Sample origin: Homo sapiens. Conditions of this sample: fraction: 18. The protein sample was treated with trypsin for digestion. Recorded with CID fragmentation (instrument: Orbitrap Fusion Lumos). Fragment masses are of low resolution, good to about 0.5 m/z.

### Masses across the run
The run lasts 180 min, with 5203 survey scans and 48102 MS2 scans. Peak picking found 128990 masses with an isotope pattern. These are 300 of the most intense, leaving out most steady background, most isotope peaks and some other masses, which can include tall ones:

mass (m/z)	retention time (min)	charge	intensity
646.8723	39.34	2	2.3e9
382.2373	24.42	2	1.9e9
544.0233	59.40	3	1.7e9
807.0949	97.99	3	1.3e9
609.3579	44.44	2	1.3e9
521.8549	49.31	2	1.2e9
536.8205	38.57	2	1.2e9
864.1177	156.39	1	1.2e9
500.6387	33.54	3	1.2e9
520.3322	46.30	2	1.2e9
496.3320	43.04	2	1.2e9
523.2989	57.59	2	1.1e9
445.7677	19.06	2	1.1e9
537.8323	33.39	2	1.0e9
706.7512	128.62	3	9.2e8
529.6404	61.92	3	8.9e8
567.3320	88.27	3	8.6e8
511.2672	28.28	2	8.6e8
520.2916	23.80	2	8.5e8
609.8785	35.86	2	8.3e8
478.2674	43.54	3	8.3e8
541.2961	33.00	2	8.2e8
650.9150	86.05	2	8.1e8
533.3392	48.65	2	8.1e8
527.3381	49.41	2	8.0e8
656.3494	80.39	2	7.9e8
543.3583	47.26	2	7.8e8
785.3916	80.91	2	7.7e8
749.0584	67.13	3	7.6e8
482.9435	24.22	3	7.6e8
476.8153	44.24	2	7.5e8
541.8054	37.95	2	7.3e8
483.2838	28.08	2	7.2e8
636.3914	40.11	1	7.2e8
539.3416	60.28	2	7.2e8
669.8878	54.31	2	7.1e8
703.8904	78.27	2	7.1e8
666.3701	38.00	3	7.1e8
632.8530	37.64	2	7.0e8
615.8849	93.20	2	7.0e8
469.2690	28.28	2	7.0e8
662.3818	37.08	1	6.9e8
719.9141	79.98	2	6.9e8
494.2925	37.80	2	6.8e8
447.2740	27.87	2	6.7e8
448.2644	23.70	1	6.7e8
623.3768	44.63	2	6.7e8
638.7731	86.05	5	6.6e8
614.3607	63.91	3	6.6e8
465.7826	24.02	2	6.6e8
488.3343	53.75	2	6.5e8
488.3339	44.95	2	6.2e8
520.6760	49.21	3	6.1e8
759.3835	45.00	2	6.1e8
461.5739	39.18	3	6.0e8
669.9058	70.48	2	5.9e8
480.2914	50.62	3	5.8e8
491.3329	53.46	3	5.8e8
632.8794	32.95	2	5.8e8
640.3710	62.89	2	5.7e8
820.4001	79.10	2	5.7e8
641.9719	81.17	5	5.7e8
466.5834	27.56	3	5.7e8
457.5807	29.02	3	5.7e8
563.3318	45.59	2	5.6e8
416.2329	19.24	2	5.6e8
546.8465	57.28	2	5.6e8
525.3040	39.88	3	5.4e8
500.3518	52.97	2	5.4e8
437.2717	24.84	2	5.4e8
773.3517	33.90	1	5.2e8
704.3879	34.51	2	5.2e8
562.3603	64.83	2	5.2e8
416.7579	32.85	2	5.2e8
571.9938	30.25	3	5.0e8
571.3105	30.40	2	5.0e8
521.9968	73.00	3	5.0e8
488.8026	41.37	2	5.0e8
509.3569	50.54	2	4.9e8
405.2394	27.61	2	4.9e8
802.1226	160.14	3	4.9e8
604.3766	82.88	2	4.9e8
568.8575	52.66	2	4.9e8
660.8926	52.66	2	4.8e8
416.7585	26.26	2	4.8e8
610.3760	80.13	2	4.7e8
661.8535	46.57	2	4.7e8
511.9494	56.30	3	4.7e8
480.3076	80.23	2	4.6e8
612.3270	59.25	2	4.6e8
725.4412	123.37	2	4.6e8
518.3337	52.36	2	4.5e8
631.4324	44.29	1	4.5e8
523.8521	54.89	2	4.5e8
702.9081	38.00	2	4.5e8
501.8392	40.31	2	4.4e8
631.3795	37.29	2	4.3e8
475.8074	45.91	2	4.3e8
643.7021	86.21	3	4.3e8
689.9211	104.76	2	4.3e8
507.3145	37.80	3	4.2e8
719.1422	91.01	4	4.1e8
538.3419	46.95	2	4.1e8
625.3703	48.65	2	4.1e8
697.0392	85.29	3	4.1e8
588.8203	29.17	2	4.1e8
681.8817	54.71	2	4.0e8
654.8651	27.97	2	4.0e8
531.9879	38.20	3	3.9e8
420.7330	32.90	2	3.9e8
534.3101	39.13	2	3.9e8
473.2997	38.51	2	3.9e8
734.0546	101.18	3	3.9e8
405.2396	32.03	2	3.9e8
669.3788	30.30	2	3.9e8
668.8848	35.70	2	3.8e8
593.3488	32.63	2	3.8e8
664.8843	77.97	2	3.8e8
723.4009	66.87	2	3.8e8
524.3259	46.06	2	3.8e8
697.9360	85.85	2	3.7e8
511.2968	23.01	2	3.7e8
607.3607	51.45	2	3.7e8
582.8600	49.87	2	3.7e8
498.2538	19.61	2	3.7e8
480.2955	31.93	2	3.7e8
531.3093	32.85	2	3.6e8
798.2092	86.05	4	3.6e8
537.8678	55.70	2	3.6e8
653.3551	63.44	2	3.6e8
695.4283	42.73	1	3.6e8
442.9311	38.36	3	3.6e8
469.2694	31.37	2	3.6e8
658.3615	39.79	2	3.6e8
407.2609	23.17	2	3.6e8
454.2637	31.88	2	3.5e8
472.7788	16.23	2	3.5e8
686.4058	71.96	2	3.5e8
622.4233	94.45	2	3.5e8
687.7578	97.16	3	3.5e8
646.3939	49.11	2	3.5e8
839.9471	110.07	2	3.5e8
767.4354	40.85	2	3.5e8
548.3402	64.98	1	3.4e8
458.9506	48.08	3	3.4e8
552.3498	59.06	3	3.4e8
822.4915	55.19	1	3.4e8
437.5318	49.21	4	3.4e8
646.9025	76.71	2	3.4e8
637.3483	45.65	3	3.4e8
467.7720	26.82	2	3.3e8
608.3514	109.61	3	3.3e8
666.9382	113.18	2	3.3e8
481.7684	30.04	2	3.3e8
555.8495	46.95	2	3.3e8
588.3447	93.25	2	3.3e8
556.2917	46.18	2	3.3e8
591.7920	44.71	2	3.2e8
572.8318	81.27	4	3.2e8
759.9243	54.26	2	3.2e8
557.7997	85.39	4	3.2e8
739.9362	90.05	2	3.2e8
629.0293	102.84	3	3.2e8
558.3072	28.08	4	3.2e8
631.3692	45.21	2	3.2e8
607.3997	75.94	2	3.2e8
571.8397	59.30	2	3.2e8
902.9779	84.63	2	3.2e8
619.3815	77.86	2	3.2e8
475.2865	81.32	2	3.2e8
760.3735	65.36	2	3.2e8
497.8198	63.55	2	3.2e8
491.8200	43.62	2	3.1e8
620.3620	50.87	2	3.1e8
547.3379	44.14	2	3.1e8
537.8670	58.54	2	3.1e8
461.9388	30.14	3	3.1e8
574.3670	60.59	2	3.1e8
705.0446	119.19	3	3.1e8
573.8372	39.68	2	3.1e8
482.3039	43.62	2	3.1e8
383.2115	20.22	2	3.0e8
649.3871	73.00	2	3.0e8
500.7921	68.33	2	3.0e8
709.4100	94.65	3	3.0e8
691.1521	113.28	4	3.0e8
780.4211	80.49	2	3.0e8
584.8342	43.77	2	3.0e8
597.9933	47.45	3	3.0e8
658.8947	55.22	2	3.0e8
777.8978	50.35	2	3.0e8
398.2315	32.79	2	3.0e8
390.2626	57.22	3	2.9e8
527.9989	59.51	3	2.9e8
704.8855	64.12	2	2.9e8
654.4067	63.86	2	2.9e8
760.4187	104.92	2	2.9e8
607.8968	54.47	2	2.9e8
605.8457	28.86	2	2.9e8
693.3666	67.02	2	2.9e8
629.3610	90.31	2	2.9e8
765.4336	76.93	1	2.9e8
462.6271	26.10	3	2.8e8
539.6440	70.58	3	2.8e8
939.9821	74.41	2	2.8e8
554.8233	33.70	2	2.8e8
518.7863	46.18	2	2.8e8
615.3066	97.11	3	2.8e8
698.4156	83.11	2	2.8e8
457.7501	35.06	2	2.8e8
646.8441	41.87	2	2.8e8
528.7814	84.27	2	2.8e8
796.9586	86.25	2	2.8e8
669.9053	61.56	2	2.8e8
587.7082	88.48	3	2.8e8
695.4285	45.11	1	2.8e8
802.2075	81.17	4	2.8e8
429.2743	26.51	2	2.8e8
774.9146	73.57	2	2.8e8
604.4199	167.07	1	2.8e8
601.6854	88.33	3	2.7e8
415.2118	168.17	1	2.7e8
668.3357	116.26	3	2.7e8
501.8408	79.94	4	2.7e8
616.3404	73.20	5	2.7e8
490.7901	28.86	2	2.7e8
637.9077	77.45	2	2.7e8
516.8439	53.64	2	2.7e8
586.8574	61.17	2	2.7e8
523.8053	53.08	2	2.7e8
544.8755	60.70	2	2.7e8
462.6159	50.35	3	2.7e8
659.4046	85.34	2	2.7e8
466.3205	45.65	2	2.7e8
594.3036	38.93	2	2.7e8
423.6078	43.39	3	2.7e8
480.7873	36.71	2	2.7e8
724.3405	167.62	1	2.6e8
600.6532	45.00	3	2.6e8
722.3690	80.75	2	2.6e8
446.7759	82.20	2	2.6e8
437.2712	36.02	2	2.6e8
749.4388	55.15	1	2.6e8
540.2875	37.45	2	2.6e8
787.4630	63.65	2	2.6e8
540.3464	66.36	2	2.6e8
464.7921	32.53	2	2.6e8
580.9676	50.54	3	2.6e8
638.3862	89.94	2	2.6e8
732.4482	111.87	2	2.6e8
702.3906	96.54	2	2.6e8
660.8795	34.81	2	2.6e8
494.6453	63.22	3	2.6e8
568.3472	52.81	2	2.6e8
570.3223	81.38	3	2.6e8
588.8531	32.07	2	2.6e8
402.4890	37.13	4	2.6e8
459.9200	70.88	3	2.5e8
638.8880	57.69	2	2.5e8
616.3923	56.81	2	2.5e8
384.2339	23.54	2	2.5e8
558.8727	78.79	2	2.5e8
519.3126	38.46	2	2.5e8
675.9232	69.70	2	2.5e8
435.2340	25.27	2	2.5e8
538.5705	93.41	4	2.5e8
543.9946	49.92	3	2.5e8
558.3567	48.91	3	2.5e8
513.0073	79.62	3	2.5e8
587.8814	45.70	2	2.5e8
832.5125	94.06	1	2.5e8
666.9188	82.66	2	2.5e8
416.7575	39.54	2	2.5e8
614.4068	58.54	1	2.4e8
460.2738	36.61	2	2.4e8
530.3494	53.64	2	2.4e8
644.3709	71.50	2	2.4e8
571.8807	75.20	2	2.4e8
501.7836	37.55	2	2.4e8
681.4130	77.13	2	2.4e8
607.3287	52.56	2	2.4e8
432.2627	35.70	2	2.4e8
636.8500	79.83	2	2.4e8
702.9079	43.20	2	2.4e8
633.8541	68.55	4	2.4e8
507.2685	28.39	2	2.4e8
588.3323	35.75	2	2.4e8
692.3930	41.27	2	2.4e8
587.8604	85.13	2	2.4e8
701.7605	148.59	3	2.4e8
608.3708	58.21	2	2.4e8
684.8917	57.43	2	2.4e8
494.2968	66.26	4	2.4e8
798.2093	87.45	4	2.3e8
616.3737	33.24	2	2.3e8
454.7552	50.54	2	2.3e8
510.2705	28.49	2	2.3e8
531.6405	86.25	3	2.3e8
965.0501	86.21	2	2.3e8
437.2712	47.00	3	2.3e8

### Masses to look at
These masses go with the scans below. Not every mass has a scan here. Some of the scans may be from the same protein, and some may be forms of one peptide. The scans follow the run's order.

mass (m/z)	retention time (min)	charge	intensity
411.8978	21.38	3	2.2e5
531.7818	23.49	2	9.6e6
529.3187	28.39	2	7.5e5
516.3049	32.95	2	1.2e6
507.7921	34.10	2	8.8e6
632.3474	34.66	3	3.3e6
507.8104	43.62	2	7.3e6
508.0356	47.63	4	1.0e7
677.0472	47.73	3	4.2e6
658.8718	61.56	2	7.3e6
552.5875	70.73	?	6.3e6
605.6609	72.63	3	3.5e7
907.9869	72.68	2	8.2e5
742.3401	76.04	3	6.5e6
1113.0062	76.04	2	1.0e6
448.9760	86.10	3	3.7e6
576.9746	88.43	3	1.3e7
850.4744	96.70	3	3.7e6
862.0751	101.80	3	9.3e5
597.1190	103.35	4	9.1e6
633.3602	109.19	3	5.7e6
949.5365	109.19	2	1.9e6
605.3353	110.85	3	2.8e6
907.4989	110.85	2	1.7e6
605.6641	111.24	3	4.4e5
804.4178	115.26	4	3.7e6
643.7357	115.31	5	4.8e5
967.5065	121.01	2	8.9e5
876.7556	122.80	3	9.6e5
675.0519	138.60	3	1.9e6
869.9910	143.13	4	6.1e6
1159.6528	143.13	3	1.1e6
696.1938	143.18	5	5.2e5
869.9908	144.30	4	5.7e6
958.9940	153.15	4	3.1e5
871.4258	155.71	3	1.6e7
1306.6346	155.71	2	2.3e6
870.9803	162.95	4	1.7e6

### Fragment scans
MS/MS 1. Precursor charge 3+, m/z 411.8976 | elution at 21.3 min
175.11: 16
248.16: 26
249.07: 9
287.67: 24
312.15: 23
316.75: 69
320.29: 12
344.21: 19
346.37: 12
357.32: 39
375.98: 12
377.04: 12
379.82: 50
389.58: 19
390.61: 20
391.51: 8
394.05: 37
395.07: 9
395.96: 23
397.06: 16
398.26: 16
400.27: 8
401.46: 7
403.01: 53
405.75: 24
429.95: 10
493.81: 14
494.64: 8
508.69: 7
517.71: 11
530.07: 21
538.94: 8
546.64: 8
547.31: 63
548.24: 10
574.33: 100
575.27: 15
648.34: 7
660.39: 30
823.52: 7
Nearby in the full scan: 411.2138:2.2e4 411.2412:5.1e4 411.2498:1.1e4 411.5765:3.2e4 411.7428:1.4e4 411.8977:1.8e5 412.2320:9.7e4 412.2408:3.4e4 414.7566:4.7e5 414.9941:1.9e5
Putative peptide: (tmt)-TSEIYVHR
Confidence: 99%
Peak annotations: 574.33 -> y4, 547.31 -> b3, 660.39 -> b4, 287.67 -> y4^2+, 312.15 -> y2, 344.21 -> y5^2+, 175.11 -> y1, 575.27 -> y4 13C, 548.24 -> b3 13C, 823.52 -> b5

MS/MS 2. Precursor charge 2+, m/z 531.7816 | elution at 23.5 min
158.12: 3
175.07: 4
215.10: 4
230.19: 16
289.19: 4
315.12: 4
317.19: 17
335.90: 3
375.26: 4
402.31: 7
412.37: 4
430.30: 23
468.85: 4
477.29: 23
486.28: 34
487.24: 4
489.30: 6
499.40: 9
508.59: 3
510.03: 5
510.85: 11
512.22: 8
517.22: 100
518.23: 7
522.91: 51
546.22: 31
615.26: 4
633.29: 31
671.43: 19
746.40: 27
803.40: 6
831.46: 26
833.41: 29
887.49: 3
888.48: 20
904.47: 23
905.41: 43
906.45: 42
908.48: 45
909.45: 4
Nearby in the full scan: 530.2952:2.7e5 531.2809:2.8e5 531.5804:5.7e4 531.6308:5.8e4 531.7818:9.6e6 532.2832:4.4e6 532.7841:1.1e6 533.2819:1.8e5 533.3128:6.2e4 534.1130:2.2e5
Putative peptide: (tmt)-SLSPGC(cam)GR
Confidence: 99%
Peak annotations: 517.22 -> b3, 522.91 -> p-H2O^2+, 546.22 -> y5, 633.29 -> y6, 746.40 -> y7, 831.46 -> b6, 430.30 -> b2, 888.48 -> b7, 671.43 -> b5, 317.19 -> b1, 499.40 -> b3-H2O, 402.31 -> a2, 518.23 -> b3 13C, 489.30 -> a3, 803.40 -> a6, 615.26 -> y6-H2O, 289.19 -> a1, 175.07 -> y1, 215.10 -> y2-NH3, 375.26 -> y3-NH3, 412.37 -> b2-H2O, 158.12 -> y1-NH3

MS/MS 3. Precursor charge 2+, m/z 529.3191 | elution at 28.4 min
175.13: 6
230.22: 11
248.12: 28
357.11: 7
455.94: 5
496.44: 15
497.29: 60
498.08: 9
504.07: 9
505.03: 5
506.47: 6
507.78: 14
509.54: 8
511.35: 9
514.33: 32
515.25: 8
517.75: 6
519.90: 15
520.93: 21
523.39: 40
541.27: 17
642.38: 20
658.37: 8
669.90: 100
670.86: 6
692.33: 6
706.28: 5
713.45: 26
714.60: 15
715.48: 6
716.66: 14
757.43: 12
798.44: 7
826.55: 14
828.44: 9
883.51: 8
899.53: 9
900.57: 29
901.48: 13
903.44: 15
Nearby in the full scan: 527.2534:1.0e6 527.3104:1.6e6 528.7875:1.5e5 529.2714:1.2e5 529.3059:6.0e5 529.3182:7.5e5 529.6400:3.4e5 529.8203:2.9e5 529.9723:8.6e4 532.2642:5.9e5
Putative peptide: (tmt)-AVNQAIGR
Confidence: 99%
Peak annotations: 497.29 -> b3-NH3, 514.33 -> b3, 713.45 -> b5, 642.38 -> b4, 496.44 -> b3-H2O, 714.60 -> b5 13C, 826.55 -> b6, 757.43 -> y7, 515.25 -> b3 13C, 883.51 -> b7, 658.37 -> y6, 798.44 -> a6, 175.13 -> y1

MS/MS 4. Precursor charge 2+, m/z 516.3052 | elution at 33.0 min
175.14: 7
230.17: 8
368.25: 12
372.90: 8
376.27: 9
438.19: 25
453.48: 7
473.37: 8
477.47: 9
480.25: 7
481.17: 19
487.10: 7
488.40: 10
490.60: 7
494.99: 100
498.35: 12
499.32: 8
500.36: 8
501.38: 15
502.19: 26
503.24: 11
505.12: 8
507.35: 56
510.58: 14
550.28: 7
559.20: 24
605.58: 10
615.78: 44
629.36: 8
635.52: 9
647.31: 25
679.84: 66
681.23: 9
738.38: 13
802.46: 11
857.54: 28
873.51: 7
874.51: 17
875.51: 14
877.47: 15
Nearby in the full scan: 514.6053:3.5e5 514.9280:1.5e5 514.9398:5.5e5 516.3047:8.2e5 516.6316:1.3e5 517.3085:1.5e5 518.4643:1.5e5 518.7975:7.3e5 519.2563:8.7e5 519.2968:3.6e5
Putative peptide: (tmt)-SSVGSPLR
Confidence: 45%
Peak annotations: 507.35 -> p-H2O^2+, 857.54 -> b7, 647.31 -> b5, 368.25 -> y3-NH3, 376.27 -> a2, 629.36 -> b5-H2O, 175.14 -> y1

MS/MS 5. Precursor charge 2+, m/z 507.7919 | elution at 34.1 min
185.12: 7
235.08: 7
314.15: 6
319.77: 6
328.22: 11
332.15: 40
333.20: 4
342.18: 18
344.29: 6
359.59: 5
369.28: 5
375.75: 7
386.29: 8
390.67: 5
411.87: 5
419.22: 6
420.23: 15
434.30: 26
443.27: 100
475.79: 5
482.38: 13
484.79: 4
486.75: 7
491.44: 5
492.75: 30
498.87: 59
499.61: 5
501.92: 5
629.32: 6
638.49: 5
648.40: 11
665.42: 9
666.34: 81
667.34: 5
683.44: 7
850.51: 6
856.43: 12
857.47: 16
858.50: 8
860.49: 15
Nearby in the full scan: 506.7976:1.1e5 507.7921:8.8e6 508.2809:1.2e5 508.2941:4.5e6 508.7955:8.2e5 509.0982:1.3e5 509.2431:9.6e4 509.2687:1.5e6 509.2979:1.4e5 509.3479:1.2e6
Putative peptide: (tmt)-RLPSPSE
Confidence: 99%
Peak annotations: 666.34 -> b4-NH3, 498.87 -> p-H2O^2+, 332.15 -> y3, 434.30 -> b6^2+, 342.18 -> b4^2+, 482.38 -> b2-NH3, 665.42 -> b4-H2O, 386.29 -> b1, 683.44 -> b4, 235.08 -> y2, 314.15 -> y3-H2O, 419.22 -> y4, 850.51 -> b6-NH3, 629.32 -> y6, 667.34 -> b4-NH3 13C

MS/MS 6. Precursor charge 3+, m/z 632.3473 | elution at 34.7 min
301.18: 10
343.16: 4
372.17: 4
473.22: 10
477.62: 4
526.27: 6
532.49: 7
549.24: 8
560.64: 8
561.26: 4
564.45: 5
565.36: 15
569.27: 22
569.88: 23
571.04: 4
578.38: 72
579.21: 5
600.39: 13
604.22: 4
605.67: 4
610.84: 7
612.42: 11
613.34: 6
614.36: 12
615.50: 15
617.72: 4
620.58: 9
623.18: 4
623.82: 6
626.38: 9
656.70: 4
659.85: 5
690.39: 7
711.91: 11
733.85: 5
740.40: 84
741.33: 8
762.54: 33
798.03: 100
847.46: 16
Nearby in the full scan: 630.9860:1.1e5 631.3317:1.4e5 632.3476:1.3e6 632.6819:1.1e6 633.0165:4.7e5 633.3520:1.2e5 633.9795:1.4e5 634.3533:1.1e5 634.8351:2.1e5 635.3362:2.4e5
Putative peptide: NSVAGSNPAK(tmt)PGLGSPGR
Confidence: 99%
Peak annotations: 798.03 -> y15^2+, 740.40 -> y8, 578.38 -> b10^2+, 762.54 -> y14^2+, 569.27 -> y6-NH3 or b10-H2O^2+, 847.46 -> y16^2+, 565.36 -> y16^3+, 711.91 -> b13^2+, 301.18 -> b3, 473.22 -> y5, 741.33 -> y8 13C, 549.24 -> y9^2+, 690.39 -> y12^2+, 733.85 -> y13^2+, 372.17 -> b4

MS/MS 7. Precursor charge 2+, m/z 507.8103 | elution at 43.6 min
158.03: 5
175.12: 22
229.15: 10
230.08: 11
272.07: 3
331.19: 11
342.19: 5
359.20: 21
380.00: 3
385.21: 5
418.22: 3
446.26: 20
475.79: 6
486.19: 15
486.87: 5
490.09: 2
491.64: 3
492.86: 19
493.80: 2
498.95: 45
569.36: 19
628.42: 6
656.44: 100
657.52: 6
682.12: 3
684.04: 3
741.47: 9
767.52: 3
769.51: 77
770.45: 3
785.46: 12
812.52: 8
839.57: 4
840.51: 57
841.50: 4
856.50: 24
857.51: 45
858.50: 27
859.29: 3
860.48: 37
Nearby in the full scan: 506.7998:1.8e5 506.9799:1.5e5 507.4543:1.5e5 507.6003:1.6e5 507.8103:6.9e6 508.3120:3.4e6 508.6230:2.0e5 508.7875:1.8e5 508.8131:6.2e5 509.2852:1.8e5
Putative peptide: (tmt)-ESPLLAR
Confidence: 98%
Peak annotations: 656.44 -> y6, 769.51 -> b5, 840.51 -> b6, 498.95 -> p-H2O^2+, 175.12 -> y1, 359.20 -> y3 or b1, 446.26 -> b2, 569.36 -> y5, 331.19 -> a1, 229.15 -> y2-NH3, 741.47 -> a5, 812.52 -> a6, 628.42 -> a4, 657.52 -> y6 13C, 342.19 -> y3-NH3, 158.03 -> y1-NH3, 841.50 -> b6 13C, 770.45 -> b5 13C, 418.22 -> a2

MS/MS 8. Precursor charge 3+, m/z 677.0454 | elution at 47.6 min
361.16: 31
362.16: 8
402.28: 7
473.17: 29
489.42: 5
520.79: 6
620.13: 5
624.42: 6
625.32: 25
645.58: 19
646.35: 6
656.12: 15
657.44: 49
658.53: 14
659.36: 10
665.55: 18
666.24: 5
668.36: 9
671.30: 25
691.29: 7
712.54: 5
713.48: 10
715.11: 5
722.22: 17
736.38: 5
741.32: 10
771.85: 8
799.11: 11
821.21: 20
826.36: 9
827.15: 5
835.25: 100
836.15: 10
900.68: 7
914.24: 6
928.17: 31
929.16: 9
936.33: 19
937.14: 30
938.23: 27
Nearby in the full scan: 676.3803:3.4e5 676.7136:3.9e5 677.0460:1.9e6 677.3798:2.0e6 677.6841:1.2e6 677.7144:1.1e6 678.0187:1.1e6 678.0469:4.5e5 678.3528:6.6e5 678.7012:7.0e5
Putative peptide: (tmt)-AREELQEK(tmt)PEWR
Confidence: 90%
Peak annotations: 835.25 -> b10^2+, 361.16 -> y2, 928.17 -> b11^2+, 473.17 -> y3-NH3 or y5^2+, 671.30 -> p-H2O^3+, 722.22 -> b8^2+ or y9^2+, 362.16 -> y2 13C

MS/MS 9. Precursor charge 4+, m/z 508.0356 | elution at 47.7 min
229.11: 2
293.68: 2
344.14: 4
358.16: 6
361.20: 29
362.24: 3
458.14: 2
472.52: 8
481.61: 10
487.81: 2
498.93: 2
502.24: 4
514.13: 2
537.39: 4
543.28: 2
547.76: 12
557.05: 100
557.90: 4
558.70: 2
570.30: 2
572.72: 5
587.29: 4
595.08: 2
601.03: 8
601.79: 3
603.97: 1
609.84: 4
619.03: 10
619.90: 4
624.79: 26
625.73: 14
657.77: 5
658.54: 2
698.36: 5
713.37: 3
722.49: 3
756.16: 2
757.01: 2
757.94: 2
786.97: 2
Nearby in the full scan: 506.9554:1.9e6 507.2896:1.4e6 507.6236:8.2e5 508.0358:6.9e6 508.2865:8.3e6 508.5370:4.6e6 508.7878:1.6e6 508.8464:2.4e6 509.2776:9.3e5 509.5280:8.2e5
Putative peptide: (tmt)-AREELQEK(tmt)PEWR
Confidence: 99%
Peak annotations: 557.05 -> b10^3+, 361.20 -> y2, 619.03 -> b11^3+, 601.03 -> y7^2+, 358.16 -> b4^2+, 657.77 -> y8^2+, 698.36 -> b4-NH3, 537.39 -> y6^2+, 587.29 -> y4, 344.14 -> y2-NH3, 362.24 -> y2 13C, 229.11 -> b2^2+

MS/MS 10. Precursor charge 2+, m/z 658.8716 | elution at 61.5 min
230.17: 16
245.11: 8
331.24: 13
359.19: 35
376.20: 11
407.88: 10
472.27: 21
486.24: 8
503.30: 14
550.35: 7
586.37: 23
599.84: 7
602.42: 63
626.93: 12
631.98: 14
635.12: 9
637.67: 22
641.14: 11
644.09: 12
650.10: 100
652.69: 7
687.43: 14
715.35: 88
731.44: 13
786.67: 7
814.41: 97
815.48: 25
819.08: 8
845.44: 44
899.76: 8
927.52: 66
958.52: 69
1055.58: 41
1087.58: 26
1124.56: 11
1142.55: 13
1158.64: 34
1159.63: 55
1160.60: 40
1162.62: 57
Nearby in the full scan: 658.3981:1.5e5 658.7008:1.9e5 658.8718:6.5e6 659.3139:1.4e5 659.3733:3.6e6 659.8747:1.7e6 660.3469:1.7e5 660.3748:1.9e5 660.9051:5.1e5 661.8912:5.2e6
Putative peptide: (tmt)-ELNEVLQSR
Confidence: 99%
Peak annotations: 650.10 -> p-H2O^2+, 814.41 -> b5, 715.35 -> b4, 958.52 -> y8, 927.52 -> b6, 602.42 -> y5, 845.44 -> y7, 1055.58 -> b7, 359.19 -> b1, 815.48 -> b5 13C, 586.37 -> b3, 472.27 -> b2, 503.30 -> y4, 331.24 -> a1, 1142.55 -> b8, 731.44 -> y6, 1124.56 -> b8-H2O, 245.11 -> y2-NH3, 486.24 -> y4-NH3

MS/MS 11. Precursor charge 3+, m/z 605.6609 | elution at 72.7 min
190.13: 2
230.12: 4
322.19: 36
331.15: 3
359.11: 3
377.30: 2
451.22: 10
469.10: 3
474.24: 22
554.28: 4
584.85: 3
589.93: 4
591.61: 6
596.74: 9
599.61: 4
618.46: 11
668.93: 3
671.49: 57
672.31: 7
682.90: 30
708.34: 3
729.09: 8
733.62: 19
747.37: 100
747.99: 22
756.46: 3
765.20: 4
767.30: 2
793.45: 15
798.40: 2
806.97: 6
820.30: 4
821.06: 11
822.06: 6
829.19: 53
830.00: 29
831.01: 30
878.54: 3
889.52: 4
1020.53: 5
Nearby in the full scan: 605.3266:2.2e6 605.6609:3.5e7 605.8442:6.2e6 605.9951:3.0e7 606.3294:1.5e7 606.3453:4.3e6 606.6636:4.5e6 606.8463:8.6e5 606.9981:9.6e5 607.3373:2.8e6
Putative peptide: (tmt)-EDYAGLK(tmt)EEFR
Confidence: 99%
Peak annotations: 747.37 -> b9^2+, 671.49 -> y9^2+, 322.19 -> y2, 682.90 -> b8^2+, 474.24 -> b2, 821.06 -> b10^2+, 618.46 -> b7^2+, 451.22 -> y3, 729.09 -> y10^2+, 589.93 -> y8^2+, 554.28 -> y7^2+, 765.20 -> b5, 708.34 -> b4, 878.54 -> b6, 331.15 -> a1, 359.11 -> b1

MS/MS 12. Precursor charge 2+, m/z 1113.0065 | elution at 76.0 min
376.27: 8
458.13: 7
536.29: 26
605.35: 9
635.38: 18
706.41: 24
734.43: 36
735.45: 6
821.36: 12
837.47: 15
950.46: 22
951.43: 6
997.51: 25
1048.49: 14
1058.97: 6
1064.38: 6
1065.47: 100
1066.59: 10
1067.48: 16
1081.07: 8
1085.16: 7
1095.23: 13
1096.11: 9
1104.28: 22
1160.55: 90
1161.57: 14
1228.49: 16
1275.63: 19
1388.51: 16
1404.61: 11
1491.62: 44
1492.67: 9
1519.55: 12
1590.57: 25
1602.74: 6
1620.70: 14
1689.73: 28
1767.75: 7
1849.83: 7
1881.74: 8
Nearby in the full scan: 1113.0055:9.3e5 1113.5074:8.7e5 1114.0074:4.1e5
Putative peptide: (tmt)-NNFESEDYC(cam)MAVC(cam)K(tmt)
Confidence: 99%
Peak annotations: 1065.47 -> b7, 1160.55 -> y7, 1491.62 -> y10, 734.43 -> b4, 1689.73 -> b12, 536.29 -> y2, 997.51 -> y6, 1590.57 -> b11, 706.41 -> y4, 1104.28 -> p-H2O^2+, 950.46 -> b6, 1275.63 -> y8, 635.38 -> y3, 1388.51 -> b9, 1228.49 -> b8, 837.47 -> y5, 1161.57 -> y7 13C, 1048.49 -> b7-NH3, 1620.70 -> y11, 821.36 -> b5, 1519.55 -> b10, 1404.61 -> y9, 1066.59 -> b7 13C, 1492.67 -> y10 13C, 605.35 -> b3, 1881.74 -> y13, 376.27 -> y1, 458.13 -> b2, 1767.75 -> y12, 1849.83 -> b13, 735.45 -> b4 13C, 951.43 -> b6 13C, 1602.74 -> y11-H2O

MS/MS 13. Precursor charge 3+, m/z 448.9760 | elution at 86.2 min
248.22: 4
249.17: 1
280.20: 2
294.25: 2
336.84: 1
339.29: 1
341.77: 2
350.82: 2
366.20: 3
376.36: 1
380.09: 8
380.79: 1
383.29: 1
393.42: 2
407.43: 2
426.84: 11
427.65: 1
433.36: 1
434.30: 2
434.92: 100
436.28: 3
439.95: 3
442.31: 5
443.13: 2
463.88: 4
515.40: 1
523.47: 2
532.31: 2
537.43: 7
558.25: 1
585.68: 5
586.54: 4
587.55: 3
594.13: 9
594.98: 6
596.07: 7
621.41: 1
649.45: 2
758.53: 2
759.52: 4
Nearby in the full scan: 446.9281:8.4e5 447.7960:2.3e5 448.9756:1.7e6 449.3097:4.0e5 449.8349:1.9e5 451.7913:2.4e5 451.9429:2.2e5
Putative peptide: (tmt)-K(tmt)LILFPR
Confidence: 75%
Peak annotations: 380.09 -> y6^2+, 537.43 -> b5^2+, 463.88 -> b4^2+, 407.43 -> b3^2+, 350.82 -> b2^2+

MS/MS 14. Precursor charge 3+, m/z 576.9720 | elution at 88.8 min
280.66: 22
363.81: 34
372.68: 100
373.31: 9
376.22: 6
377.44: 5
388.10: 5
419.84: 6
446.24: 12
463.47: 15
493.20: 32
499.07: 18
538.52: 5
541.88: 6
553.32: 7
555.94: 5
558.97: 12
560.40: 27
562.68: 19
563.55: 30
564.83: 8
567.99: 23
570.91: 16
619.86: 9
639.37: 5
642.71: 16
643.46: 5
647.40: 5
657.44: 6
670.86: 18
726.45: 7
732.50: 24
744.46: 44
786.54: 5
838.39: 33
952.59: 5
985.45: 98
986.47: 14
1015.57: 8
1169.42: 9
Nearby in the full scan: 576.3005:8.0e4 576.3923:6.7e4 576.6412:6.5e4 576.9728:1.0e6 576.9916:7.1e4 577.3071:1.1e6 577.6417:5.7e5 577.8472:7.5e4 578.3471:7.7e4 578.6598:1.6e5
Putative peptide: (tmt)-GIC(cam)DYFPSPSK(tmt)
Confidence: 99%
Peak annotations: 372.68 -> y5^2+, 985.45 -> b6, 744.46 -> y5, 363.81 -> y5-H2O^2+, 838.39 -> b5, 493.20 -> b6^2+, 560.40 -> y3 or b3, 280.66 -> y3^2+ or b3^2+, 463.47 -> y2, 986.47 -> b6 13C, 446.24 -> y6^2+ or y2-NH3, 1169.42 -> b8 or y8, 726.45 -> y5-H2O, 419.84 -> b5^2+, 541.88 -> b7^2+, 376.22 -> y1, 647.40 -> y4

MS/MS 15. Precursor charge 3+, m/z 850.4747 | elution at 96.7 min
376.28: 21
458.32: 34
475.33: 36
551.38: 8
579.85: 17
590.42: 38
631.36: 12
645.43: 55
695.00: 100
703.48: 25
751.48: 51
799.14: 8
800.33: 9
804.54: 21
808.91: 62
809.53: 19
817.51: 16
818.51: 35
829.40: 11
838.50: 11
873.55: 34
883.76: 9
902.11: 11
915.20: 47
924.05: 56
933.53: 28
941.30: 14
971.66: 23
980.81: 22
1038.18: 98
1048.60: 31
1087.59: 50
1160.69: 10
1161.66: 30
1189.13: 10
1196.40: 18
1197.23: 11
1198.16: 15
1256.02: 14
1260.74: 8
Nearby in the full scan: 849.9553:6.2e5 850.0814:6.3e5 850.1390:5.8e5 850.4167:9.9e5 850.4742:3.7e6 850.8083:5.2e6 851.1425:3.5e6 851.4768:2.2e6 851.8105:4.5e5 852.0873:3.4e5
Putative peptide: (tmt)-NK(tmt)VDENMVIDETLDVK(tmt)
Confidence: 99%
Peak annotations: 695.00 -> b8^2+, 1038.18 -> b14^2+, 808.91 -> b10^2+, 924.05 -> b12^2+, 645.43 -> b7^2+, 751.48 -> b9^2+, 1087.59 -> b15^2+, 915.20 -> b12-H2O^2+, 590.42 -> y3, 475.33 -> y2, 873.55 -> b11^2+, 458.32 -> b4^2+ or y2-NH3, 1048.60 -> y7, 1161.66 -> y8, 933.53 -> y6, 703.48 -> y4, 971.66 -> b13-H2O^2+, 980.81 -> b13^2+, 804.54 -> y5, 376.28 -> y1, 579.85 -> b6^2+, 631.36 -> y9^2+, 1260.74 -> y9

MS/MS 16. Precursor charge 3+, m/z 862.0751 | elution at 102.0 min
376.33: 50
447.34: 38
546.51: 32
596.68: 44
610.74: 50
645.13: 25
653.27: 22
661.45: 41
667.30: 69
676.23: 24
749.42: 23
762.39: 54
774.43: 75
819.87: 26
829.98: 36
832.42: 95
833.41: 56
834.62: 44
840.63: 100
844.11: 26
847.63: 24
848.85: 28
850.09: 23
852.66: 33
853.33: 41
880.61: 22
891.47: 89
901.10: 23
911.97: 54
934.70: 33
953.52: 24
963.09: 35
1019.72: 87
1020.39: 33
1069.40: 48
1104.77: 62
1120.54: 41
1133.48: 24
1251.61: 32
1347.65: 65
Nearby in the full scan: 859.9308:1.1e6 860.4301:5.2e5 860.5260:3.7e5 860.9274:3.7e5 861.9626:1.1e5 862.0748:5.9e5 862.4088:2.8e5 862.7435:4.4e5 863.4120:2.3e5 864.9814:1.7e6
Putative peptide: (tmt)-SEEMDM(ox)DHIMTWATDVAK(tmt)
Confidence: 55%
Not ruled out: (tmt)-SEEM(ox)DMDHIMTWATDVAK(tmt), probability 45%
Localization is not certain.
Peak annotations (best match): 1019.72 -> y7, 667.30 -> b9^2+, 1104.77 -> b17^2+, 762.39 -> y5, 911.97 -> b13^2+, 376.33 -> y1, 610.74 -> b8^2+, 1069.40 -> b16^2+, 661.45 -> y4, 1120.54 -> y8, 447.34 -> y2, 1020.39 -> b15^2+, 1251.61 -> y9, 546.51 -> y3, 953.52 -> b14-H2O^2+

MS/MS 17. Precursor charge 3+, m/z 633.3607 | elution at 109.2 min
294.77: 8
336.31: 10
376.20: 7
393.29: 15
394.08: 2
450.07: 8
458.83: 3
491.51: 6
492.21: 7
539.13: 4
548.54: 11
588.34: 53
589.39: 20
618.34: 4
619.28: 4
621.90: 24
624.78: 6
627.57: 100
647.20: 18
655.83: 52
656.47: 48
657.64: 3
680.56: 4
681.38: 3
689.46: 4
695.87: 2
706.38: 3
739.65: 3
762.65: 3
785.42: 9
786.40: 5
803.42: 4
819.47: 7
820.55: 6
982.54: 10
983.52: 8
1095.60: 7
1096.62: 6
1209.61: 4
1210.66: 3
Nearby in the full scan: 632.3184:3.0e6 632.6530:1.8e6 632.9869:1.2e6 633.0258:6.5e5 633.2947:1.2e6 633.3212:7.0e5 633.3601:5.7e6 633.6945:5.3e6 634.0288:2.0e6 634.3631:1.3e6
Putative peptide: (tmt)-YVVDLYLNTPDK(tmt)
Confidence: 99%
Peak annotations: 627.57 -> p-H2O^3+, 588.34 -> y3, 655.83 -> b9^2+, 589.39 -> y3 13C, 647.20 -> b9-H2O^2+ or b9-NH3^2+, 393.29 -> b1, 548.54 -> b7^2+, 982.54 -> b6, 336.31 -> y4-H2O^2+, 785.42 -> y5-H2O, 294.77 -> y3^2+, 983.52 -> b6 13C, 1095.60 -> b7, 492.21 -> b2, 376.20 -> y1, 819.47 -> b5, 1096.62 -> b7 13C, 803.42 -> y5, 689.46 -> y4, 1209.61 -> b8, 1210.66 -> b8 13C, 458.83 -> y6^2+, 706.38 -> b4

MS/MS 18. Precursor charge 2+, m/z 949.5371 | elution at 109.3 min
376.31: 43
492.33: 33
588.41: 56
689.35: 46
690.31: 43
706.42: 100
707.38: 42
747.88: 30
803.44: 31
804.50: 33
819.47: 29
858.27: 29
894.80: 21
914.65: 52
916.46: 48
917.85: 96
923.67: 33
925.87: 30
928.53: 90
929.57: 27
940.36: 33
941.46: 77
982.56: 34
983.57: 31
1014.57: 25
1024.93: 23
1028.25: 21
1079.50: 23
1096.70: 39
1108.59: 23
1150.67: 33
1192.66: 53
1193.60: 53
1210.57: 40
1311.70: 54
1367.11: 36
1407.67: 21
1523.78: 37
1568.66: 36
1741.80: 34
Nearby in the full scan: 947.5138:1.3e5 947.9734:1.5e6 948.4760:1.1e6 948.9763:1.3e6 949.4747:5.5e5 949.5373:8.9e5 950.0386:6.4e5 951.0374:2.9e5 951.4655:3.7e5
The same neutral mass as scan 17, at another charge and at about the same time. Recurring here: that scan's b2, b4, b5, b6, y1, y3, y4 and y5.
Putative peptide: (tmt)-YVVDLYLNTPDK(tmt)
Confidence: 99%
Peak annotations: 706.42 -> b4, 588.41 -> y3, 1192.66 -> y8, 916.46 -> y6, 689.35 -> y4, 376.31 -> y1, 707.38 -> b4 13C, 982.56 -> b6, 492.33 -> b2, 940.36 -> p-H2O^2+, 803.44 -> y5, 819.47 -> b5, 1079.50 -> y7, 1407.67 -> b10

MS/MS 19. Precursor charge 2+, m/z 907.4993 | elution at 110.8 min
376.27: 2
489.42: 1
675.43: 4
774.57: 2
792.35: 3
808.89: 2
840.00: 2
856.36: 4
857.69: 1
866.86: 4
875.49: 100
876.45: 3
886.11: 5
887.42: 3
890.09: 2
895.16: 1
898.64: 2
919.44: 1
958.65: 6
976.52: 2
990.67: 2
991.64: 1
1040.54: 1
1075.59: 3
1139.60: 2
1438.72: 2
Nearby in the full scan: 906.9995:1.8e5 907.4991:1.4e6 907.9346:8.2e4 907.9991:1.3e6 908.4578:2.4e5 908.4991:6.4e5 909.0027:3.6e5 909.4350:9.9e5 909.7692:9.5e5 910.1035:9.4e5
Putative peptide: (tmt)-M(ox)NYSDAIVWLK(tmt)
Confidence: 90%
Peak annotations: 958.65 -> y6, 856.36 -> b5, 675.43 -> y3, 774.57 -> y4, 1139.60 -> b8, 376.27 -> y1, 1438.72 -> b10, 489.42 -> y2, 1040.54 -> b7

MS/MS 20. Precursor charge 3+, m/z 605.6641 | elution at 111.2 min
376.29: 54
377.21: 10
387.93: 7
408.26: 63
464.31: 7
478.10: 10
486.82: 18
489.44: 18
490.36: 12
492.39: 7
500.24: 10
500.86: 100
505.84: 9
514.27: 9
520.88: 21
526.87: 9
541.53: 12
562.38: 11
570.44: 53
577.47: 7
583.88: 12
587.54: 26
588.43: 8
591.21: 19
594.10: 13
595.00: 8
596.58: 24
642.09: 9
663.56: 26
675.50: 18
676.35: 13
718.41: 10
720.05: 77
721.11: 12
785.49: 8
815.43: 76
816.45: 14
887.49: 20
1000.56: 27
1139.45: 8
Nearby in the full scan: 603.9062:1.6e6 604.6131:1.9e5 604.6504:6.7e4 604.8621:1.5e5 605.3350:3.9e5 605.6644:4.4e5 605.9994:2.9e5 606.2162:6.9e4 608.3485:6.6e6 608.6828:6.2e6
Putative peptide: (tmt)-M(ox)N(deam)YSDAIVWLK(tmt)
Confidence: 50%
Not ruled out: (tmt)-M(ox)NYSDAIVWLK(tmt) selected as M+1, probability 40%
The extra dalton could be deamidation or an isotope peak.
Peak annotations (best match): 720.05 -> y10^2+, 376.29 -> y1, 570.44 -> b8^2+, 887.49 -> y5, 489.44 -> y2, 675.50 -> y3, 387.93 -> y4^2+, 464.31 -> a2, 492.39 -> b2

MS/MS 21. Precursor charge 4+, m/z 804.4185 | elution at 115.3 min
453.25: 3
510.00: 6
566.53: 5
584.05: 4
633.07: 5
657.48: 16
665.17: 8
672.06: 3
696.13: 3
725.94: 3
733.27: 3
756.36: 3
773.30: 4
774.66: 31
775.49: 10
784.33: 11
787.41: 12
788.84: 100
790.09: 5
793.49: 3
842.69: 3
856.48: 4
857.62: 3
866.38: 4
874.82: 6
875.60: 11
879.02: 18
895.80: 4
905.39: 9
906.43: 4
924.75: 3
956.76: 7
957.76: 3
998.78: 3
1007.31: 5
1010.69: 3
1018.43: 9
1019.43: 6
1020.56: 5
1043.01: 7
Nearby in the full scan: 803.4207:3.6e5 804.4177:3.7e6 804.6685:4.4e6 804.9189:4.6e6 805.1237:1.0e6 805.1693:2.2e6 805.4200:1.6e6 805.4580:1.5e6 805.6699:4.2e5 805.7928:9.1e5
Putative peptide: (tmt)-WDEMNILATYHPADK(tmt)DYGLM(ox)K(tmt)
Confidence: 90%
Peak annotations: 787.41 -> b16^3+, 905.39 -> b5, 1018.43 -> b6, 1019.43 -> b6 13C, 773.30 -> b4-H2O, 856.48 -> y5, 906.43 -> b5 13C, 857.62 -> y5 13C

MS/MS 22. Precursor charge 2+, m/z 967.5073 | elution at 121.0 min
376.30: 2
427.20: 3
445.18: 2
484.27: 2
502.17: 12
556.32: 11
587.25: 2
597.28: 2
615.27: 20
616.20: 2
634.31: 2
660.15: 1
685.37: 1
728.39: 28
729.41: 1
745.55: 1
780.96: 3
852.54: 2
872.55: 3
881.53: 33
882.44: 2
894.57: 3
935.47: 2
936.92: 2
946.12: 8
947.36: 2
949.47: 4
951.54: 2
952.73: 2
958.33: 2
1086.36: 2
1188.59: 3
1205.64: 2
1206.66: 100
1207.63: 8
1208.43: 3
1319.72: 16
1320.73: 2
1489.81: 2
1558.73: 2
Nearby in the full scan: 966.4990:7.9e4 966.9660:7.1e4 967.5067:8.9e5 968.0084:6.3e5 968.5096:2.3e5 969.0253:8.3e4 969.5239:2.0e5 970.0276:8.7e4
Putative peptide: unassigned

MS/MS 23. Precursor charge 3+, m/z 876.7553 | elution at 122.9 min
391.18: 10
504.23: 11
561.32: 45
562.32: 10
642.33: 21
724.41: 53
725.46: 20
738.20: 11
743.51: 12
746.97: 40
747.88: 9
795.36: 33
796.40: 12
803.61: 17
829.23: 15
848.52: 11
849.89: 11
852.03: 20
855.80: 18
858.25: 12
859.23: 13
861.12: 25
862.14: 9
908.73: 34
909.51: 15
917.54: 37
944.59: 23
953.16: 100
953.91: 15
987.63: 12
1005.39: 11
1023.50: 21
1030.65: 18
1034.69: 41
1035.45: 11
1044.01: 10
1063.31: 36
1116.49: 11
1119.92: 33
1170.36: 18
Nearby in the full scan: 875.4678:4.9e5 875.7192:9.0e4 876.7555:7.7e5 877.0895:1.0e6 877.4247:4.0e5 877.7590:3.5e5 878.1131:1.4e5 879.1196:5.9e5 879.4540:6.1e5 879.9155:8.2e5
Putative peptide: (tmt)-LDAITDEENDM(ox)LDLAYGLTDR
Confidence: 99%
Peak annotations: 953.16 -> b15^2+, 724.41 -> y6, 561.32 -> y5, 1034.69 -> b16^2+, 746.97 -> b11^2+, 917.54 -> b14^2+, 1063.31 -> b17^2+, 908.73 -> b14-H2O^2+ or y8, 795.36 -> y7, 1119.92 -> b18^2+, 861.12 -> b13^2+, 1023.50 -> y9, 642.33 -> b4 or y11^2+, 852.03 -> b13-H2O^2+, 1170.36 -> b19^2+, 803.61 -> b12^2+, 743.51 -> b5, 987.63 -> b7, 796.40 -> y7 13C, 1116.49 -> b8, 504.23 -> y4, 391.18 -> y3, 562.32 -> y5 13C

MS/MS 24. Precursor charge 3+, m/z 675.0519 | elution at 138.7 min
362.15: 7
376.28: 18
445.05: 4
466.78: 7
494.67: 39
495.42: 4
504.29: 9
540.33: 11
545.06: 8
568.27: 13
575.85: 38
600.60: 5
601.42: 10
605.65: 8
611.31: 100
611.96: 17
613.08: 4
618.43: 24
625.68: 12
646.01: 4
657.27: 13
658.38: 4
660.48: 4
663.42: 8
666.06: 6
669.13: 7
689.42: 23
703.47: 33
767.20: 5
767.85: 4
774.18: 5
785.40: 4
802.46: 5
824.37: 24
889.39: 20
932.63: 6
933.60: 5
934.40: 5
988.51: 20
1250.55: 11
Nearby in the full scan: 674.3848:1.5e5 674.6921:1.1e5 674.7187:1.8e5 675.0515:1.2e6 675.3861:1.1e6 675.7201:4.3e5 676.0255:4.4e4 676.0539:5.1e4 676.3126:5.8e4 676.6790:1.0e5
Putative peptide: (tmt)-TTIC(cam)QVFAALANQK(tmt)
Confidence: 99%
Peak annotations: 611.31 -> b9^2+, 575.85 -> b8^2+, 703.47 -> b11^2+, 618.43 -> y3, 824.37 -> b13^2+, 689.42 -> y4, 376.28 -> y1, 540.33 -> b7^2+, 601.42 -> y3-NH3, 504.29 -> y2, 466.78 -> b6^2+, 669.13 -> p-H2O^3+, 932.63 -> b6, 802.46 -> y5, 933.60 -> b6 13C, 785.40 -> y5-NH3

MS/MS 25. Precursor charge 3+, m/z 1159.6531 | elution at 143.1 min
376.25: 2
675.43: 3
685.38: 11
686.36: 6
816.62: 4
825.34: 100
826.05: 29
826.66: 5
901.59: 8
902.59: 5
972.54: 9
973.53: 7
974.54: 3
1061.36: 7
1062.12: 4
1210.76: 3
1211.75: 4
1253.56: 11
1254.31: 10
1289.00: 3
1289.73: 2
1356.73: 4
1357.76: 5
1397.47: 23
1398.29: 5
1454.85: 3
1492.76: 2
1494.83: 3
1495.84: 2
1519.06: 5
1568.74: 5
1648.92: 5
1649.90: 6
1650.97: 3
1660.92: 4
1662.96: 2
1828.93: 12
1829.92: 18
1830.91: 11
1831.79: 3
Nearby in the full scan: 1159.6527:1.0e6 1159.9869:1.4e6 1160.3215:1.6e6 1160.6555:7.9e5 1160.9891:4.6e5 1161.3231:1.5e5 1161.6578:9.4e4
Putative peptide: (tmt)-LVQN(deam)GTEPSSLPFLDPNARPLVPEVSIK(tmt)
Confidence: 80%
Peak annotations: 825.34 -> y13^2+ or b6-H2O, 1828.93 -> b15, 685.38 -> b4, 1253.56 -> y21^2+, 972.54 -> b7, 901.59 -> y6, 1061.36 -> y17^2+, 973.53 -> b7 13C, 686.36 -> b4 13C, 1648.92 -> y13, 902.59 -> y6 13C, 1356.73 -> b11, 675.43 -> y4, 1210.76 -> y9, 1494.83 -> b26^2+, 376.25 -> y1

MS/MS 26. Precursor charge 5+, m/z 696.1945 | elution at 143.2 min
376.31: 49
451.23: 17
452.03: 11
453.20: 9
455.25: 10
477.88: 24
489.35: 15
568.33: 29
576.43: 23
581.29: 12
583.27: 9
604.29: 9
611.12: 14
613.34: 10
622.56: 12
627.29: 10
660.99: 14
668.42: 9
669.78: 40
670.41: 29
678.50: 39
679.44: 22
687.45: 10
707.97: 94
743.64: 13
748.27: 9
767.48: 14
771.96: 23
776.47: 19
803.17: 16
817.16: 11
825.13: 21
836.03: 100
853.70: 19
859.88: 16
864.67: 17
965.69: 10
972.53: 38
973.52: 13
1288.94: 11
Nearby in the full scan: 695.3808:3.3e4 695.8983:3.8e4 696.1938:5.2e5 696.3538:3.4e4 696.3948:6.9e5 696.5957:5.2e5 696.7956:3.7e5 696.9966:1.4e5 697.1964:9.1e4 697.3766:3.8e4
Putative peptide: (tmt)-LVQN(deam)GTEPSSLPFLDPNARPLVPEVSIK(tmt)
Confidence: 75%
Not ruled out: (tmt)-LVQ(deam)NGTEPSSLPFLDPNARPLVPEVSIK(tmt), probability 5%
Localization is not certain.
Peak annotations (best match): 836.03 -> y21^3+, 707.97 -> y17^3+, 376.31 -> y1, 972.53 -> b7, 576.43 -> y3, 825.13 -> y13^2+, 776.47 -> y12^2+, 451.23 -> y6^2+, 489.35 -> y2, 973.52 -> b7 13C, 622.56 -> b10^2+, 1288.94 -> b22^2+, 668.42 -> b4-NH3

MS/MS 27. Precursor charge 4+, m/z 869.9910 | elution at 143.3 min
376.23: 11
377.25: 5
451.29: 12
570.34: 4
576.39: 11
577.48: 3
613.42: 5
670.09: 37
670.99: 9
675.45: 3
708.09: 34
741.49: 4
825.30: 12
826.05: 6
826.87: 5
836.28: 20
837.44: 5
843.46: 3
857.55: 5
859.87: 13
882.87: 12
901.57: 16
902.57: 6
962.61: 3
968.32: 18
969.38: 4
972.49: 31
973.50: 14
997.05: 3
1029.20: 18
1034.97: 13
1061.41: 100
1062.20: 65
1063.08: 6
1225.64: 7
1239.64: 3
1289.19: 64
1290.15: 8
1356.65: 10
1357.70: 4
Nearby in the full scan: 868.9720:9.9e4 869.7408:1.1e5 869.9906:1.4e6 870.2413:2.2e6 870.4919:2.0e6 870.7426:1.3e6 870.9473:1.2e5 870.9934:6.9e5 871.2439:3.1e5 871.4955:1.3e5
Putative peptide: (tmt)-LVQN(deam)GTEPSSLPFLDPNARPLVPEVSIK(tmt)
Confidence: 75%
Peak annotations: 1061.41 -> y17^2+, 1289.19 -> b22^2+, 708.09 -> y17^3+, 972.49 -> b7, 901.57 -> y6, 973.50 -> b7 13C, 451.29 -> y6^2+, 825.30 -> y13^2+ or b6-H2O, 882.87 -> y14^2+, 576.39 -> y3, 376.23 -> y1, 1356.65 -> b11, 1225.64 -> b10-H2O, 902.57 -> y6 13C, 857.55 -> b14^2+, 570.34 -> b3, 1357.70 -> b11 13C, 675.45 -> y4, 577.48 -> y3 13C, 843.46 -> b6, 1239.64 -> b21^2+

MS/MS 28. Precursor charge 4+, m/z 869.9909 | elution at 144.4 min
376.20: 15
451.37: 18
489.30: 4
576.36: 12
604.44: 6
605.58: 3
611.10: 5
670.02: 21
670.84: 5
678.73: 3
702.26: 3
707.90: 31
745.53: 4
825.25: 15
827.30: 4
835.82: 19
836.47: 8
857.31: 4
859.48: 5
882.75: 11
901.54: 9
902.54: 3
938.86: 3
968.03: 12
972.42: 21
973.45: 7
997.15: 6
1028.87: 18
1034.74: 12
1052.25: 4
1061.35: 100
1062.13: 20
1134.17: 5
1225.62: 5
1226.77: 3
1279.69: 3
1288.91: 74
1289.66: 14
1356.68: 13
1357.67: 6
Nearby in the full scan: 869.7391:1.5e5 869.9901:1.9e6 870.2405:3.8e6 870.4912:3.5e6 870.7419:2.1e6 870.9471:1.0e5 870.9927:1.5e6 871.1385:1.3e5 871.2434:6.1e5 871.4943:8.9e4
Putative peptide: (tmt)-LVQN(deam)GTEPSSLPFLDPNARPLVPEVSIK(tmt)
Confidence: 75%
Not ruled out: (tmt)-LVQ(deam)NGTEPSSLPFLDPNARPLVPEVSIK(tmt), probability 5%
Localization is not certain.
Peak annotations (best match): 1061.35 -> y17^2+, 1288.91 -> b22^2+, 707.90 -> y17^3+, 972.42 -> b7, 835.82 -> y21^3+, 451.37 -> y6^2+, 825.25 -> y13^2+, 376.20 -> y1, 1356.68 -> b11, 576.36 -> y3, 882.75 -> y14^2+, 901.54 -> y6, 973.45 -> b7 13C, 1357.67 -> b11 13C, 1225.62 -> b10-H2O, 1134.17 -> b19^2+, 489.30 -> y2, 1052.25 -> y17-H2O^2+, 745.53 -> y18^3+, 1226.77 -> b10-H2O 13C, 902.54 -> y6 13C, 1279.69 -> b22-H2O^2+

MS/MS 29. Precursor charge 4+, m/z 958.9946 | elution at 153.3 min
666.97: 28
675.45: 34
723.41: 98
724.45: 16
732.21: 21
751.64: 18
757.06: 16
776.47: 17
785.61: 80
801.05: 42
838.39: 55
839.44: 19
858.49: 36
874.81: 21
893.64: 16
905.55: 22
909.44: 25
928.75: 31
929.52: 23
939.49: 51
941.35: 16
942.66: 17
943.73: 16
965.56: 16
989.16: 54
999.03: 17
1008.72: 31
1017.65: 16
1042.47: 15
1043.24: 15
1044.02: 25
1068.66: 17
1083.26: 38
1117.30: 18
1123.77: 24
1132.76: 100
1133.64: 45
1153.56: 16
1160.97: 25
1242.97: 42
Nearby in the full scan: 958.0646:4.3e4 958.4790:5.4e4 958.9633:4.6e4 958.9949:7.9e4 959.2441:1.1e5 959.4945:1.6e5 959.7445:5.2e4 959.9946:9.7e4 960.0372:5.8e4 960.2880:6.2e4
Putative peptide: (tmt)-GQPFGAAVSTAGEVVFQTGMVGYPEALTDPSYK(tmt)
Confidence: 90%
Peak annotations: 1132.76 -> b21^2+, 723.41 -> y4, 785.61 -> y12^2+, 838.39 -> y5, 989.16 -> b18^2+, 939.49 -> y6, 1242.97 -> b23^2+, 1083.26 -> b20^2+, 858.49 -> b7, 675.45 -> y10^2+, 1008.72 -> b19-H2O^2+, 1160.97 -> b22^2+, 1044.02 -> y17^2+, 1123.77 -> b21-H2O^2+ or y8, 839.44 -> y5 13C, 1117.30 -> y18^2+, 757.06 -> y11^2+, 1017.65 -> b19^2+, 724.45 -> y4 13C

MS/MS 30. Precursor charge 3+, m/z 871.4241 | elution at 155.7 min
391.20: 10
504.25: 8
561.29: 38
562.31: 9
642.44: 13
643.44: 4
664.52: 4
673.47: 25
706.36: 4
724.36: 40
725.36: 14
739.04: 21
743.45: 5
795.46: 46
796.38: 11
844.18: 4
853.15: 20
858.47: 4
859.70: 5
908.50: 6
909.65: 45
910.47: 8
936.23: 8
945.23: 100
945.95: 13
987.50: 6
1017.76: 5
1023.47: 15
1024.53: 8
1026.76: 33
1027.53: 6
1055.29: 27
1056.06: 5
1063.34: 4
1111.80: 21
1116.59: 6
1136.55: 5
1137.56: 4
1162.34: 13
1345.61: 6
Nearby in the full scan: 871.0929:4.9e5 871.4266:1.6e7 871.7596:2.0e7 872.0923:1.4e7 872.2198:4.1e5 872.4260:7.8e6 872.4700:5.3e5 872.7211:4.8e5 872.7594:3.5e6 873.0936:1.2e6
Relative to scan 23, the neutral mass is about 15.99 Da lighter. The peaks in common include that scan's b5, b7, b8, y3, y4, y5, y6 and y9. Moved by the same mass, divided by the ion's charge: that scan's b11^2+ to 739.04, b13^2+ to 853.15, b14^2+ to 909.65, b15^2+ to 945.23, b16^2+ to 1026.76.
Putative peptide: (tmt)-LDAITDEENDMLDLAYGLTDR
Confidence: 99%
Peak annotations: 945.23 -> b15^2+, 795.46 -> y7 or b12^2+, 909.65 -> b14^2+, 724.36 -> y6, 561.29 -> y5, 1026.76 -> b16^2+, 1055.29 -> b17^2+, 673.47 -> b10^2+, 1111.80 -> b18^2+, 739.04 -> b11^2+, 853.15 -> b13^2+, 1023.47 -> y9, 725.36 -> y6 13C, 1162.34 -> b19^2+, 642.44 -> b4, 391.20 -> y3, 562.31 -> y5 13C, 504.25 -> y4, 1024.53 -> y9 13C, 908.50 -> y8, 1345.61 -> b10, 987.50 -> b7, 1116.59 -> b8, 743.45 -> b5, 1136.55 -> y10, 858.47 -> b6, 1137.56 -> y10 13C, 664.52 -> b10-H2O^2+, 643.44 -> b4 13C, 706.36 -> y6-H2O

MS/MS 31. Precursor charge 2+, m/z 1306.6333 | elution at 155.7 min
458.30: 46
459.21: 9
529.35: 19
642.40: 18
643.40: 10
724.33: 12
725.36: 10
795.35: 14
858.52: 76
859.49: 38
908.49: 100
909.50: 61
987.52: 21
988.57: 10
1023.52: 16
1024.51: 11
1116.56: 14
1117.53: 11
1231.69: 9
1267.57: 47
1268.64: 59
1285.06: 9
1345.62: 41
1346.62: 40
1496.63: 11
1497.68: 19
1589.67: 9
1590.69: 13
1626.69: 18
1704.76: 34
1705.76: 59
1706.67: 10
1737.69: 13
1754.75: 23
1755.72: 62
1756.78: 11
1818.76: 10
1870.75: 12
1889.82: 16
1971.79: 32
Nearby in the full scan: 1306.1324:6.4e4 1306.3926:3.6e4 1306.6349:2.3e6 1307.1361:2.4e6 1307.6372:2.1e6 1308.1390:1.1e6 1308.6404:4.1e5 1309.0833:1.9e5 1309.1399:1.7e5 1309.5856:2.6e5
Same neutral mass as scan 30, at another charge and at about the same time. Shared peaks include that scan's b4, b6, b7, b8, b10, y6, y8 and y9.
Putative peptide: (tmt)-LDAITDEENDMLDLAYGLTDR
Confidence: 99%
Peak annotations: 908.49 -> y8, 858.52 -> b6, 909.50 -> y8 13C, 1267.57 -> y11, 458.30 -> b2, 1345.62 -> b10, 1346.62 -> b10 13C, 859.49 -> b6 13C, 1704.76 -> b13, 1754.75 -> y15, 987.52 -> b7, 529.35 -> b3, 642.40 -> b4, 1023.52 -> y9, 1116.56 -> b8, 795.35 -> y7, 1737.69 -> y15-NH3, 1870.75 -> b15-H2O, 724.33 -> y6, 1496.63 -> y13, 1117.53 -> b8 13C, 1024.51 -> y9 13C, 988.57 -> b7 13C, 643.40 -> b4 13C, 459.21 -> b2 13C, 1589.67 -> b12

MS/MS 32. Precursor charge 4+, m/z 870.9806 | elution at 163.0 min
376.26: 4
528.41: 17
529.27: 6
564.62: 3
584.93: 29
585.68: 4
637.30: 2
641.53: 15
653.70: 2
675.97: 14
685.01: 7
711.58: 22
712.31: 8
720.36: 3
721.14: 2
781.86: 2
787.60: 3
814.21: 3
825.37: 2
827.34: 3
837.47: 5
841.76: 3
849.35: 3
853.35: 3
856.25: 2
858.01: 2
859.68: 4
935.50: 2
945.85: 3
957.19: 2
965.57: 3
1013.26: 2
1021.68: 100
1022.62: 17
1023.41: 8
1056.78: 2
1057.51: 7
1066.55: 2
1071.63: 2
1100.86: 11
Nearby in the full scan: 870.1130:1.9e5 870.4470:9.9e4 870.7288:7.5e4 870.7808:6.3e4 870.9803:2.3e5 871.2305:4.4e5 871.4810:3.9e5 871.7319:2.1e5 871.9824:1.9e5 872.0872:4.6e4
Putative peptide: (tmt)-TVLLSIQALLSAPNPDDPLANDVAEQW(kyn)K(tmt)
Confidence: 30%
Peak annotations: 1021.68 -> y16^2+, 584.93 -> b9^2+, 528.41 -> b8^2+, 641.53 -> b10^2+, 1100.86 -> y18^2+, 376.26 -> y1

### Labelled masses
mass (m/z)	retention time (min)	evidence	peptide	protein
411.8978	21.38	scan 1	(tmt)-TSEIYVHR	DDX24
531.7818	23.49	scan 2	(tmt)-SLSPGC(cam)GR	UBE4B
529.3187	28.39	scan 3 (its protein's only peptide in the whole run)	(tmt)-AVNQAIGR	RTEL1 (rests on one peptide)
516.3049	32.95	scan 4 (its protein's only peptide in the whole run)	(tmt)-SSVGSPLR (only a guess)	LRRC14, if the peptide is right (rests on one peptide)
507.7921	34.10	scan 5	(tmt)-RLPSPSE	NUBPL (or a close relative)
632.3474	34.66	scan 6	NSVAGSNPAK(tmt)PGLGSPGR	ANKLE2
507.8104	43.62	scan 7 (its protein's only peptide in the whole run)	(tmt)-ESPLLAR	KCTD3 (or a close relative) (rests on one peptide)
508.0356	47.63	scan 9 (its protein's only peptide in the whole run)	(tmt)-AREELQEK(tmt)PEWR	TTPAL (rests on one peptide)
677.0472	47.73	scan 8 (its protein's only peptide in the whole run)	(tmt)-AREELQEK(tmt)PEWR	TTPAL (rests on one peptide)
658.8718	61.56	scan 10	(tmt)-ELNEVLQSR	MDN1
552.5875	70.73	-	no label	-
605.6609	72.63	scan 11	(tmt)-EDYAGLK(tmt)EEFR	GSTO1
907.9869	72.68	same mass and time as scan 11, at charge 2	(tmt)-EDYAGLK(tmt)EEFR	GSTO1
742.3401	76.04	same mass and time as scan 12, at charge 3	(tmt)-NNFESEDYC(cam)MAVC(cam)K(tmt)	APLP2
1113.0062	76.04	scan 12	(tmt)-NNFESEDYC(cam)MAVC(cam)K(tmt)	APLP2
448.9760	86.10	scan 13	(tmt)-K(tmt)LILFPR (uncertain)	RPL13, if the peptide is right
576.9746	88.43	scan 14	(tmt)-GIC(cam)DYFPSPSK(tmt)	ANKLE2
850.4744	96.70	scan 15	(tmt)-NK(tmt)VDENMVIDETLDVK(tmt)	APLP2
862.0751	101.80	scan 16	(tmt)-SEEMDM(ox)DHIMTWATDVAK(tmt) (site uncertain)	MAP3K20 (or a close relative)
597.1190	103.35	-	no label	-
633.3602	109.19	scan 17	(tmt)-YVVDLYLNTPDK(tmt)	ANKLE2
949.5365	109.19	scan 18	(tmt)-YVVDLYLNTPDK(tmt)	ANKLE2
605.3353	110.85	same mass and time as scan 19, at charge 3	(tmt)-M(ox)NYSDAIVWLK(tmt)	NARS1
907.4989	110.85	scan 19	(tmt)-M(ox)NYSDAIVWLK(tmt)	NARS1
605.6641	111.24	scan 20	(tmt)-M(ox)N(deam)YSDAIVWLK(tmt) (uncertain)	NARS1
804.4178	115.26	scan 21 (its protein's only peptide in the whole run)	(tmt)-WDEMNILATYHPADK(tmt)DYGLM(ox)K(tmt)	PPP1R2 (rests on one peptide)
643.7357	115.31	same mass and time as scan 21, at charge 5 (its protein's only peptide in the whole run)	(tmt)-WDEMNILATYHPADK(tmt)DYGLM(ox)K(tmt)	PPP1R2 (rests on one peptide)
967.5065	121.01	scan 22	no label	-
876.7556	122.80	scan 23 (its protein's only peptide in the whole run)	(tmt)-LDAITDEENDM(ox)LDLAYGLTDR	FDX1 (rests on one peptide)
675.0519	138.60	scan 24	(tmt)-TTIC(cam)QVFAALANQK(tmt)	MDN1
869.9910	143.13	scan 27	(tmt)-LVQN(deam)GTEPSSLPFLDPNARPLVPEVSIK(tmt) (uncertain)	CAD, if the peptide is right
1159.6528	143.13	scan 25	(tmt)-LVQN(deam)GTEPSSLPFLDPNARPLVPEVSIK(tmt) (uncertain)	CAD, if the peptide is right
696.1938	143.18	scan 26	(tmt)-LVQN(deam)GTEPSSLPFLDPNARPLVPEVSIK(tmt) (uncertain)	CAD, if the peptide is right
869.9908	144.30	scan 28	(tmt)-LVQN(deam)GTEPSSLPFLDPNARPLVPEVSIK(tmt) (uncertain)	CAD, if the peptide is right
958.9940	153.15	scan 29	(tmt)-GQPFGAAVSTAGEVVFQTGMVGYPEALTDPSYK(tmt)	CAD
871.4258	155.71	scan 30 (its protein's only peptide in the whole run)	(tmt)-LDAITDEENDMLDLAYGLTDR	FDX1 (rests on one peptide)
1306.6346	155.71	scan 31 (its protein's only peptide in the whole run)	(tmt)-LDAITDEENDMLDLAYGLTDR	FDX1 (rests on one peptide)
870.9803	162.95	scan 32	(tmt)-TVLLSIQALLSAPNPDDPLANDVAEQW(kyn)K(tmt) (only a guess)	UBE2N, if the peptide is right

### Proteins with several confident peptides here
- Scans 6, 14, 17 and 18: 3 peptides of Ankyrin repeat and LEM domain-containing protein 2 (ANKLE2, Q86XL3). These scans cover residues 252-262, 398-409 and 900-917 of its 938 residues.
- Scans 10 and 24: 2 peptides of Midasin (MDN1, Q9NU22). These scans cover residues 480-488 and 1397-1410 of its 5596 residues.
- Scans 12 and 15: 2 peptides of Amyloid beta precursor like protein 2 (APLP2, Q06481). These scans cover residues 348-361 and 647-662 of its 763 residues.